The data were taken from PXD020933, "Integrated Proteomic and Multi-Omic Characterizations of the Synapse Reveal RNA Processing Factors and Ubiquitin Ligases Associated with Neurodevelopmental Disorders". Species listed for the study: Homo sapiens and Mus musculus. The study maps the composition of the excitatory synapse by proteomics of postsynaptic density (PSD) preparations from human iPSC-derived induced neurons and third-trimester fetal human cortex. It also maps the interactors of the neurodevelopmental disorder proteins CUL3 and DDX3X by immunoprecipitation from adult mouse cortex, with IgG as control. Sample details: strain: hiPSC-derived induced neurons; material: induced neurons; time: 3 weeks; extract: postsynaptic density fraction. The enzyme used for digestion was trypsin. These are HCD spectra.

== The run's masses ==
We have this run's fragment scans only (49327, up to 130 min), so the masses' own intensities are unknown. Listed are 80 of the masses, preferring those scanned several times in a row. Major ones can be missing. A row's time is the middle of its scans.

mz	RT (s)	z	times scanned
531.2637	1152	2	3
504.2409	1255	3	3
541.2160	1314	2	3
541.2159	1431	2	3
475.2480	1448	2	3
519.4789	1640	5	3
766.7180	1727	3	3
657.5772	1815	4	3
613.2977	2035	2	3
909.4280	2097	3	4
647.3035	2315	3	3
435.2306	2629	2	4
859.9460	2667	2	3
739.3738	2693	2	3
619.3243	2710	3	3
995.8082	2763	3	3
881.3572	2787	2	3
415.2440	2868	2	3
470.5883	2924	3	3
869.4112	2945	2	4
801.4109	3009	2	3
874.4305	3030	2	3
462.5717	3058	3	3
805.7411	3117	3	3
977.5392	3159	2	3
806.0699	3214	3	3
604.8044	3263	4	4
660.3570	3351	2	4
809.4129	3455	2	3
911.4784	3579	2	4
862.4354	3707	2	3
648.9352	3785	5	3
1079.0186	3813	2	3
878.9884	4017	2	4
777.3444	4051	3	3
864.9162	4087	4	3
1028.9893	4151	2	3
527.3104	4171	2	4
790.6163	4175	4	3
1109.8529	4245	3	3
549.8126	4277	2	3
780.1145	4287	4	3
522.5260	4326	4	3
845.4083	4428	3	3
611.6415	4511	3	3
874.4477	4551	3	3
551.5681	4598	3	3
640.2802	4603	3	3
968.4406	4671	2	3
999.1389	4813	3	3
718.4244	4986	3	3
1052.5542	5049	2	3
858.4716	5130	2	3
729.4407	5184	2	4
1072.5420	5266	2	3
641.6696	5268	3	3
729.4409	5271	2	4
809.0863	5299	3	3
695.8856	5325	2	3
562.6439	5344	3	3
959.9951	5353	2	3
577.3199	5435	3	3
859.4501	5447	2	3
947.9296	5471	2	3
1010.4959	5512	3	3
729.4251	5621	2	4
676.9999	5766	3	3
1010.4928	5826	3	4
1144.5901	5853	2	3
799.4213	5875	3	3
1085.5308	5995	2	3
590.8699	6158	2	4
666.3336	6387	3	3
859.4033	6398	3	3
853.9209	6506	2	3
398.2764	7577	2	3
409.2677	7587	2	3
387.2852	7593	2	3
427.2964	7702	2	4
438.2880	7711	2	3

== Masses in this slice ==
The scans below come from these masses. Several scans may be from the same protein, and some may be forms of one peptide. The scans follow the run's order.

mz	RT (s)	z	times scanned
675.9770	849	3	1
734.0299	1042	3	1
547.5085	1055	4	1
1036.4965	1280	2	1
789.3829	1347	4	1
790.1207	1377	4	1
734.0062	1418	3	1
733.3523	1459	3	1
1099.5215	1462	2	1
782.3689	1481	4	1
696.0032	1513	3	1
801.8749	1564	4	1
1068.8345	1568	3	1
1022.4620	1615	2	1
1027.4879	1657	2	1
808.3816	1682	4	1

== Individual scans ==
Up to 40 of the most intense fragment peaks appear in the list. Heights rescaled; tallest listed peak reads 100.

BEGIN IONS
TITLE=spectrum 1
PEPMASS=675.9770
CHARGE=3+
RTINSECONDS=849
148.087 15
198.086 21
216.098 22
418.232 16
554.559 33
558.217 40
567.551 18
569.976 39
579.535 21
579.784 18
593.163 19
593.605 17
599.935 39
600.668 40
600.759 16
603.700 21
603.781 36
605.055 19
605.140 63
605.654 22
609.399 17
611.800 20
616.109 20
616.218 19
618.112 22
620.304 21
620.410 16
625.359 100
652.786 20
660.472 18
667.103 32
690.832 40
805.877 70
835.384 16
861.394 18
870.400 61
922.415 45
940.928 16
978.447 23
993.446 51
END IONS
Proposed sequence: AGSAETESATKASTDNSPSSK
Probability correct: 90%
Protein: Neuromodulin (GAP43, P17677)
Fragment annotation:
b(3)-H2O 198.086
b(3) 216.098
y(4) 418.232
y(12)(2+) 611.800
y(14)(2+) 690.832
y(16)(2+) 805.877
y(8) 835.384
y(17)-H2O(2+) 861.394
y(17)(2+) 870.400
y(9) 922.415
y(19)-NH3(2+) 940.928
y(10) 993.446

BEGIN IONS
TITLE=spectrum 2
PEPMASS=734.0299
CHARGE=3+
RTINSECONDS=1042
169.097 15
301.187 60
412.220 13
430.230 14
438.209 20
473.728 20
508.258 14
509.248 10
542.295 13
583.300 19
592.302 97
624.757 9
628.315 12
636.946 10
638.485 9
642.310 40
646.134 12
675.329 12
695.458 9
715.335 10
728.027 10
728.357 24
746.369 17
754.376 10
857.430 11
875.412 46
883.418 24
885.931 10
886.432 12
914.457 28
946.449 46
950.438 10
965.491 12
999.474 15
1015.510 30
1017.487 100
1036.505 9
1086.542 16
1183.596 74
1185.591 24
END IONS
Proposed sequence: KGEGTTTAEAAPATGSKPDEPGK
Probability correct: 99%
Protein: Neuromodulin (GAP43, P17677)
Fragment annotation:
b(2)-NH3 169.097
y(3) 301.187
y(4)-H2O 412.220
y(4) 430.230
b(9)(2+) 438.209
b(10)(2+) 473.728
y(10)(2+) 508.258
b(11)(2+) 509.248
int(PATGSK) 542.295
y(12)-H2O(2+) 583.300
y(12)(2+) 592.302
y(6) 642.310
b(7) 675.329
precursor-H2O(3+) 728.027
precursor-NH3(3+) 728.357
b(8) 746.369
y(16)-H2O(2+) 754.376
y(8) 857.430
b(9) 875.412
b(19)(2+) 885.931
b(19)(2+) M+1 886.432
y(9) 914.457
b(10) 946.449
b(11)-H2O 999.474
y(10) 1015.510
b(11) 1017.487
y(11) 1086.542
y(12) 1183.596

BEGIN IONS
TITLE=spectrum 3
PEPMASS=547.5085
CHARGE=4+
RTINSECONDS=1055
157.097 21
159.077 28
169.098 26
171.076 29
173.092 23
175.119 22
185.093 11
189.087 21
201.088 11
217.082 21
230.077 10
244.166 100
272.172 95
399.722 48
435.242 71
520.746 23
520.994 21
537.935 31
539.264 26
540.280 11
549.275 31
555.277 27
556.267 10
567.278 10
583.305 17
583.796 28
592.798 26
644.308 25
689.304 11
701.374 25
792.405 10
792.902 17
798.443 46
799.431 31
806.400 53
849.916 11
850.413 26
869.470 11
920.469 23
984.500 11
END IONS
Proposed sequence: ASTDNSPS(+27.99)SKAEDAPAKEEPK
Probability correct: 15%
Next best: ASTDNSPSS(+27.99)KAEDAPAKEEPK (15%)
Protein: Neuromodulin (GAP43, P17677), if the peptide is right
Fragment annotation, assuming the first:
int(SP-CO) 157.097
b(2) 159.077
int(AP) 169.098
int(ST-H2O) 171.076
int(AE-CO) 173.092
int(SP) 185.093
int(ST) 189.087
int(AE) 201.088
int(TD) 217.082
int(DN) 230.077
y(2) 244.166
y(7)(2+) 399.722
y(8)(2+) 435.242
y(15)(3+) 537.935
int(PAKEE) 555.277
y(11)-H2O(2+) 583.796
y(11)(2+) 592.798
y(6) 701.374
y(7) 798.443
y(15)(2+) 806.400
y(16)(2+) 849.916
y(8) 869.470
y(9) 984.500

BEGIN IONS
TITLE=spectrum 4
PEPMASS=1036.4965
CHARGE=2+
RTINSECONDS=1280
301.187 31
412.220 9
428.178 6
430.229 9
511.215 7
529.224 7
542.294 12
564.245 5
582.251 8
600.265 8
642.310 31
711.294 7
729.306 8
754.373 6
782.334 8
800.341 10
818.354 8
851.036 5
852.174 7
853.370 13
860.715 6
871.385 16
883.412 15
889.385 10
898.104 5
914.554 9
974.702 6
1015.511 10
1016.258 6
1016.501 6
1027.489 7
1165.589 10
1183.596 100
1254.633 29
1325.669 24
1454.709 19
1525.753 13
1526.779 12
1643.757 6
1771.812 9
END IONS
Against scan 2, this peptide measures about 128.09 Da lighter. Recurring here: that scan's y(3), y(4), y(6), y(10) and y(12). Moved by the same mass: that scan's b(10) to 818.354 (b(9) here), b(11) to 889.385 (b(10) here).
Proposed sequence: GEGTTTAEAAPATGSKPDEPGK
Probability correct: 90%
Protein: Neuromodulin (GAP43, P17677)
Fragment annotation:
y(3) 301.187
y(4)-H2O 412.220
b(5)-H2O 428.178
y(4) 430.229
b(6)-H2O 529.224
int(PATGSK) 542.294
b(7)-H2O 600.265
y(6) 642.310
b(8)-H2O 729.306
y(16)-H2O(2+) 754.373
b(9)-H2O 800.341
b(9) 818.354
b(10)-H2O 871.385
b(10) 889.385
y(10) 1015.511
precursor-H2O(2+) 1027.489
y(12)-H2O 1165.589
y(12) 1183.596
y(13) 1254.633
y(14) 1325.669
y(15) 1454.709
y(16) 1525.753
b(19) 1771.812

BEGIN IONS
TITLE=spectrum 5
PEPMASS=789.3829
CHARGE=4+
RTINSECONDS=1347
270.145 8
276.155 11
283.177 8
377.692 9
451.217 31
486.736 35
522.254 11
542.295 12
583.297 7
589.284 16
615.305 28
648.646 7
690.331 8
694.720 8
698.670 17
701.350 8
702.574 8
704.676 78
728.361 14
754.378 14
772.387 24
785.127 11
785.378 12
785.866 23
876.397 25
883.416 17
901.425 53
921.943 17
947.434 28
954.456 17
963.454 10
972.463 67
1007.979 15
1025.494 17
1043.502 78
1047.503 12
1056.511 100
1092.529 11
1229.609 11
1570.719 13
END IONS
Proposed sequence: (+26.02)-KGEGTTTAEAAPATGSKPDEPGKAGETPSEEK
Probability correct: 35%
Protein: Neuromodulin (GAP43, P17677), if the peptide is right
Fragment annotation:
int(PAT) 270.145
y(2) 276.155
int(PGK) 283.177
b(8)-H2O(2+) 377.692
b(9)(2+) 451.217
b(10)(2+) 486.736
b(11)(2+) 522.254
int(PATGSK) 542.295
y(5) 589.284
y(12)(2+) 615.305
y(19)(3+) 648.646
y(6) 690.331
b(7) 701.350
y(21)(3+) 704.676
y(22)(3+) 728.361
b(8)-H2O 754.378
b(8) 772.387
precursor-NH3(4+) 785.127
precursor-NH3(4+) M+1 785.378
y(15)(2+) 785.866
y(8) 876.397
b(9)-H2O 883.416
b(9) 901.425
y(18)(2+) 921.943
y(9) 947.434
b(10)-H2O 954.456
b(20)(2+) 963.454
b(10) 972.463
y(20)(2+) 1007.979
b(11)-H2O 1025.494
b(11) 1043.502
y(21)-H2O(2+) 1047.503
y(21)(2+) 1056.511
y(12) 1229.609
y(15) 1570.719

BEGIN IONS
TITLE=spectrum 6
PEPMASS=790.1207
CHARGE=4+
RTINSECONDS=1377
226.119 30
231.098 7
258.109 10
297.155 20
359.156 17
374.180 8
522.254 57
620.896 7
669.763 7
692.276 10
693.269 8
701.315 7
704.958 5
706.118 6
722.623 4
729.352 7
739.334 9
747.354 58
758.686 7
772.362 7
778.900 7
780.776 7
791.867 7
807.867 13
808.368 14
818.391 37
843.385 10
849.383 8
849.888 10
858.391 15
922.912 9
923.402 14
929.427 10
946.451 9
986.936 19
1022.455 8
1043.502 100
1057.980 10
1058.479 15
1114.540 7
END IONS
Proposed sequence: AGETPSEEK(+57.02)KGEGDAATEQAAPQAPASSEEK
Probability correct: 20%
Next best: AGETPSEEKK(+57.02)GEGDAATEQAAPQAPASSEEK (10%)
Protein: Neuromodulin (GAP43, P17677), if the peptide is right
Fragment annotation, assuming the first:
int(PQ) 226.119
int(ET) 231.098
b(3) 258.109
int(APQ) 297.155
b(4) 359.156
y(7)(2+) 374.180
y(10)(2+) 522.254
y(7) 747.354
y(30)(4+) 772.362
b(16)(2+) 807.867
b(16)(2+) M+1 808.368
y(8) 818.391
b(17)-H2O(2+) 849.383
b(17)-H2O(2+) M+1 849.888
b(17)(2+) 858.391
b(18)(2+) 922.912
y(19)(2+) 929.427
y(9) 946.451
b(19)(2+) 986.936
b(20)(2+) 1022.455
y(10) 1043.502
b(21)(2+) 1057.980
b(21)(2+) M+1 1058.479
b(10) 1114.540

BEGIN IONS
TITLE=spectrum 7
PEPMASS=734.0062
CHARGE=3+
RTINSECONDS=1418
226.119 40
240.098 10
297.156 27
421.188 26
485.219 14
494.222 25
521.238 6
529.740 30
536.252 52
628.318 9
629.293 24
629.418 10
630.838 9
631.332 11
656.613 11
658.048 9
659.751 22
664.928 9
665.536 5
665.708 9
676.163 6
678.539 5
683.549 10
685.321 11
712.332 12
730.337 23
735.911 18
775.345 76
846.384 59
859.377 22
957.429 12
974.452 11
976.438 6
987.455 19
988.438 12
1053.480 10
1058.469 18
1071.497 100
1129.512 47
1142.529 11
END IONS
Proposed sequence: KGEGDAATEQAAPQAPAS(+27.99)SEEK
Probability correct: 20%
Next best: KGEGDAATEQAAPQAPASS(+27.99)EEK (20%)
Protein: Neuromodulin (GAP43, P17677), if the peptide is right
Fragment annotation, assuming the first:
int(PQ) 226.119
b(3)-H2O 297.156
b(9)-H2O(2+) 421.188
b(10)-H2O(2+) 485.219
b(10)(2+) 494.222
b(11)-NH3(2+) 521.238
b(11)(2+) 529.740
y(10)(2+) 536.252
b(7) 629.293
b(8)-H2O 712.332
b(8) 730.337
y(7) 775.345
y(8) 846.384
b(9) 859.377
y(9)-NH3 957.429
y(9) 974.452
b(10) 987.455
y(10)-H2O 1053.480
b(11) 1058.469
y(10) 1071.497
b(12) 1129.512
y(11) 1142.529

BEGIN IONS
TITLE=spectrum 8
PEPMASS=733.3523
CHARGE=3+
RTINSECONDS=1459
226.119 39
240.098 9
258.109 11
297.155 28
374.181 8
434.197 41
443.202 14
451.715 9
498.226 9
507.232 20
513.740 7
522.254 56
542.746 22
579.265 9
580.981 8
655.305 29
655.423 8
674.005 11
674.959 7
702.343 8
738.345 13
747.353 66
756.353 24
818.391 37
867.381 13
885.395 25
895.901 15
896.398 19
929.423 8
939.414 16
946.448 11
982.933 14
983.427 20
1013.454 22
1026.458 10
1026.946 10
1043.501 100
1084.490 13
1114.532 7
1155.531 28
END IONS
Proposed sequence: none found

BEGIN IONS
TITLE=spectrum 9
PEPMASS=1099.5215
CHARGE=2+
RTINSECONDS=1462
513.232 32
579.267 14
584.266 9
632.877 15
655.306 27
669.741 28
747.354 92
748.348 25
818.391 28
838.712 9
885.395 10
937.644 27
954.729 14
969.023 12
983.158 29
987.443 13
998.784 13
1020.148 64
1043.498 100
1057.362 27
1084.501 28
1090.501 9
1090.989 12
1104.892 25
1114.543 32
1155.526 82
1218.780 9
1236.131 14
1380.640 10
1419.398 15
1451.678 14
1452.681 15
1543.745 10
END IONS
Proposed sequence: unassigned

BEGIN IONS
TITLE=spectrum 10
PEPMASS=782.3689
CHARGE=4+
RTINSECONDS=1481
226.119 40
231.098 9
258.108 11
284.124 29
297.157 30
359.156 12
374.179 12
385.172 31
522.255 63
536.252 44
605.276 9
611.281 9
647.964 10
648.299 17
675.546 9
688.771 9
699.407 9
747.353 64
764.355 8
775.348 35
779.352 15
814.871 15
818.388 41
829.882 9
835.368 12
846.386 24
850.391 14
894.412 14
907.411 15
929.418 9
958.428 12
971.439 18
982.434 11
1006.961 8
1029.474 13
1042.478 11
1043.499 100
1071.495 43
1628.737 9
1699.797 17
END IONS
Proposed sequence: no peptide assigned

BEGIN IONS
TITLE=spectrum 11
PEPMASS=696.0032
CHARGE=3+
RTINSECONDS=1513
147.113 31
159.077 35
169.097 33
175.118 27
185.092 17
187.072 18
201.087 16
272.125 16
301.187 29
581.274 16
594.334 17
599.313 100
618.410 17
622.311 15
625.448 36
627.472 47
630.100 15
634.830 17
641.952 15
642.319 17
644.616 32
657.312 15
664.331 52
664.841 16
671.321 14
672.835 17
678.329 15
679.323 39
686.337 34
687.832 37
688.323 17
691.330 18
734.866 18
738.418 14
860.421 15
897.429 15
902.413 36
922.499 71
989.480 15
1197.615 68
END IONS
Proposed sequence: GEGTTTAEAAPATGSK(+14.02)PDEPGK
Probability correct: 30%
Next best: GEGTTTAEAAPATGSKPDE(+14.02)PGK (5%)
Protein: Neuromodulin (GAP43, P17677), if the peptide is right
Fragment annotation, assuming the first:
y(1) 147.113
a(2) 159.077
b(2) 187.072
int(AEA) 272.125
y(3) 301.187
y(12)(2+) 599.313
y(13)(2+) 634.830
y(6) 642.319
y(15)(2+) 734.866
y(12) 1197.615

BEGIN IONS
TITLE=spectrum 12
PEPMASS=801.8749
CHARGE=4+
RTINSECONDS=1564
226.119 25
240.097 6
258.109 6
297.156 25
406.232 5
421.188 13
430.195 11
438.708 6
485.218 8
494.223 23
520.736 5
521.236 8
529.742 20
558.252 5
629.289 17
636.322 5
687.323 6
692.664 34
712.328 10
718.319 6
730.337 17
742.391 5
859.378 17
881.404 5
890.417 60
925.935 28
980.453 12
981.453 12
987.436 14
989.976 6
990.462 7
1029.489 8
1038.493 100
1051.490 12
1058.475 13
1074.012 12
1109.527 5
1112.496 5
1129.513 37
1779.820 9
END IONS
Proposed sequence: KGEGDAATEQAAPQAPASSEEKAGSAETESATK
Probability correct: 90%
Protein: Neuromodulin (GAP43, P17677)
Fragment annotation:
int(PQ) 226.119
int(EQ-H2O) 240.097
int(EQ) 258.109
b(3)-H2O 297.156
y(4) 406.232
b(9)-H2O(2+) 421.188
b(9)(2+) 430.195
b(10)-H2O(2+) 485.218
b(10)(2+) 494.223
b(11)-H2O(2+) 520.736
b(11)(2+) 529.742
b(6) 558.252
b(7) 629.289
y(6) 636.322
y(21)(3+) 692.664
b(8)-H2O 712.328
b(8) 730.337
b(9) 859.378
y(18)-H2O(2+) 881.404
y(18)(2+) 890.417
y(19)(2+) 925.935
y(10) 980.453
y(20)-NH3(2+) 981.453
b(10) 987.436
y(21)-H2O(2+) 1029.489
y(21)(2+) 1038.493
y(11) 1051.490
b(11) 1058.475
y(22)(2+) 1074.012
y(23)(2+) 1109.527
b(12)-NH3 1112.496
b(12) 1129.513
y(18) 1779.820

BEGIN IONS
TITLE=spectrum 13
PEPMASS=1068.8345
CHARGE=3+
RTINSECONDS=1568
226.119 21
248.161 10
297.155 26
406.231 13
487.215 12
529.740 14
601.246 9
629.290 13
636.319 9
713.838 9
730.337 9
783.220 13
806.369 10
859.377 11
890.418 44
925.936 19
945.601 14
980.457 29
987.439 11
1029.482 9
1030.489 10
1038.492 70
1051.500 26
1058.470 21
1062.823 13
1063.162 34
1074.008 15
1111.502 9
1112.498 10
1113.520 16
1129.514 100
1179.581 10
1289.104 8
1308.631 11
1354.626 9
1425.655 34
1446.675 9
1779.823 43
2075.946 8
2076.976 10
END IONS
Same neutral mass as scan 12, at another charge and at about the same time. Recurring here: scan 12's y(6), y(10), y(11), y(18), y(18)(2+), y(19)(2+), y(21)(2+) and y(22)(2+).
Proposed sequence: KGEGDAATEQAAPQAPASSEEKAGSAETESATK
Probability correct: 99%
Protein: Neuromodulin (GAP43, P17677)
Fragment annotation:
int(PQ) 226.119
y(2) 248.161
b(3)-H2O 297.155
y(4) 406.231
b(5) 487.215
b(11)(2+) 529.740
int(PASSEE) 601.246
b(7) 629.290
y(6) 636.319
b(8) 730.337
y(16)(2+) 806.369
b(9) 859.377
y(18)(2+) 890.418
y(19)(2+) 925.936
y(10) 980.457
b(10) 987.439
y(21)-H2O(2+) 1029.482
y(21)(2+) 1038.492
y(11) 1051.500
b(11) 1058.470
precursor-H2O(3+) 1062.823
precursor-NH3(3+) 1063.162
y(22)(2+) 1074.008
b(12)-H2O 1111.502
b(12)-NH3 1112.498
b(12) 1129.514
y(12) 1179.581
y(13) 1308.631
b(14) 1354.626
b(15) 1425.655
y(18) 1779.823

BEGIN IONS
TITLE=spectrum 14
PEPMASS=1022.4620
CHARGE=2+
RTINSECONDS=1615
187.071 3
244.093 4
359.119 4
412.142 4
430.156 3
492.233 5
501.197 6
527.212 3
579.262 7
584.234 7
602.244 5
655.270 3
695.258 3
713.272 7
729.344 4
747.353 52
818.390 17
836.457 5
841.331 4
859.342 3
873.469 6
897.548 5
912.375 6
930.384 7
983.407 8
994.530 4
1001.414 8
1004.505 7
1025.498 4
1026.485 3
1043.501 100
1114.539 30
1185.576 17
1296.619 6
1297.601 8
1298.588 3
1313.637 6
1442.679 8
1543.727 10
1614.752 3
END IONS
Proposed sequence: GEGDAATEQAAPQAPASSEEK
Probability correct: 99%
Protein: Neuromodulin (GAP43, P17677)
Fragment annotation:
b(2) 187.071
b(3) 244.093
b(4) 359.119
b(5)-H2O 412.142
b(5) 430.156
y(4) 492.233
b(6) 501.197
y(5) 579.262
b(7)-H2O 584.234
b(7) 602.244
b(8)-H2O 713.272
y(7)-H2O 729.344
y(7) 747.353
y(8) 818.390
b(9)-H2O 841.331
b(9) 859.342
b(10)-H2O 912.375
b(10) 930.384
b(11)-H2O 983.407
b(11) 1001.414
y(10)-H2O 1025.498
y(10)-NH3 1026.485
y(10) 1043.501
y(11) 1114.539
y(12) 1185.576
y(13)-NH3 1296.619
y(13) 1313.637
y(14) 1442.679
y(15) 1543.727
y(16) 1614.752

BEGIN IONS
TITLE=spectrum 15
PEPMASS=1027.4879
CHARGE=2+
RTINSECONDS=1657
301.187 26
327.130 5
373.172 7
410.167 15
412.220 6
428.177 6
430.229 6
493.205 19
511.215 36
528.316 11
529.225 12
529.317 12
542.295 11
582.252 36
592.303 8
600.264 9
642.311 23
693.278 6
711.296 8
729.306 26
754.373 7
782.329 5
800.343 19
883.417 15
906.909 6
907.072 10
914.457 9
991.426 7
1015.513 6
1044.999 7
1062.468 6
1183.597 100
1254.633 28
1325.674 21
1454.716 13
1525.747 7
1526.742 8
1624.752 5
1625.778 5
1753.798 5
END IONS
Proposed sequence: GEGT(-18.01)TTAEAAPATGSKPDEPGK
Probability correct: 30%
Next best: GEGTT(-18.01)TAEAAPATGSKPDEPGK (25%); GE(-18.01)GTTTAEAAPATGSKPDEPGK (25%)
Protein: Neuromodulin (GAP43, P17677)
Fragment annotation, assuming the first:
y(3) 301.187
b(4) 327.130
int(TAEA) 373.172
b(5)-H2O 410.167
y(4)-H2O 412.220
b(5) 428.177
y(4) 430.229
b(6)-H2O 511.215
b(6) 529.225
int(PATGSK) 542.295
b(7)-H2O 582.252
y(12)(2+) 592.303
b(7) 600.264
y(6) 642.311
b(8)-H2O 711.296
b(8) 729.306
y(16)-H2O(2+) 754.373
b(9)-H2O 782.329
b(9) 800.343
y(9) 914.457
y(10) 1015.513
y(12) 1183.597
y(13) 1254.633
y(14) 1325.674
y(15) 1454.716
y(16) 1525.747
y(16) M+1 1526.742
b(18) 1624.752
b(19) 1753.798

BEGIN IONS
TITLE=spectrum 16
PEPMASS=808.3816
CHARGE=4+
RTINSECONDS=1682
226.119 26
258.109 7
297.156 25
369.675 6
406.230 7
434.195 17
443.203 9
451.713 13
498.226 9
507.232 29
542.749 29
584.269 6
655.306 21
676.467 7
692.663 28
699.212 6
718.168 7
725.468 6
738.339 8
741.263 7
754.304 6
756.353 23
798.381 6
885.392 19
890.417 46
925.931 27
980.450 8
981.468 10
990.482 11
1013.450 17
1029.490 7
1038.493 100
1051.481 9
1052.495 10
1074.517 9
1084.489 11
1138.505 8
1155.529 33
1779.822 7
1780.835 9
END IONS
Proposed sequence: (+26.02)-KGEGDAATEQAAPQAPASSEEKAGSAETESATK
Probability correct: 30%
Protein: Neuromodulin (GAP43, P17677), if the peptide is right
Fragment annotation:
int(PQ) 226.119
int(EQ) 258.109
int(APQ) 297.156
b(8)-H2O(2+) 369.675
y(4) 406.230
b(9)-H2O(2+) 434.195
b(9)(2+) 443.203
b(10)-H2O(2+) 498.226
b(10)(2+) 507.232
b(11)(2+) 542.749
b(6) 584.269
b(7) 655.306
y(21)(3+) 692.663
b(8)-H2O 738.339
b(8) 756.353
b(9) 885.392
y(18)(2+) 890.417
y(19)(2+) 925.931
y(10) 980.450
b(10) 1013.450
y(21)-H2O(2+) 1029.490
y(21)(2+) 1038.493
y(11) 1051.481
b(11) 1084.489
b(12)-NH3 1138.505
b(12) 1155.529
y(18) 1779.822
y(18) M+1 1780.835

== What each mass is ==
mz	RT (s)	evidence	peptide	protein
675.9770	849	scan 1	AGSAETESATKASTDNSPSSK	GAP43
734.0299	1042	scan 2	KGEGTTTAEAAPATGSKPDEPGK	GAP43
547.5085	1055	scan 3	ASTDNSPS(+27.99)SKAEDAPAKEEPK (only a guess)	GAP43, if the peptide is right
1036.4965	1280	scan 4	GEGTTTAEAAPATGSKPDEPGK	GAP43
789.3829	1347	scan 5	(+26.02)-KGEGTTTAEAAPATGSKPDEPGKAGETPSEEK (only a guess)	GAP43, if the peptide is right
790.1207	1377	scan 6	AGETPSEEK(+57.02)KGEGDAATEQAAPQAPASSEEK (only a guess)	GAP43, if the peptide is right
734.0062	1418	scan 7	KGEGDAATEQAAPQAPAS(+27.99)SEEK (only a guess)	GAP43, if the peptide is right
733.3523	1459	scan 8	unassigned	-
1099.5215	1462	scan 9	unassigned	-
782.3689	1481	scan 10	unassigned	-
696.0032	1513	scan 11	GEGTTTAEAAPATGSK(+14.02)PDEPGK (only a guess)	GAP43, if the peptide is right
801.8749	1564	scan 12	KGEGDAATEQAAPQAPASSEEKAGSAETESATK	GAP43
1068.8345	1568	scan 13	KGEGDAATEQAAPQAPASSEEKAGSAETESATK	GAP43
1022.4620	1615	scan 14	GEGDAATEQAAPQAPASSEEK	GAP43
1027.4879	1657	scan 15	GEGT(-18.01)TTAEAAPATGSKPDEPGK (site uncertain)	GAP43
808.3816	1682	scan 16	(+26.02)-KGEGDAATEQAAPQAPASSEEKAGSAETESATK (only a guess)	GAP43, if the peptide is right

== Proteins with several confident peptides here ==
- Scans 1, 2, 4, 12, 13, 14 and 15: 5 peptides of Neuromodulin (GAP43, P17677). These scans cover residues 81-103 and 113-155 of its 238 residues. Scans 3, 5, 6, 7, 11 and 16 may belong here too.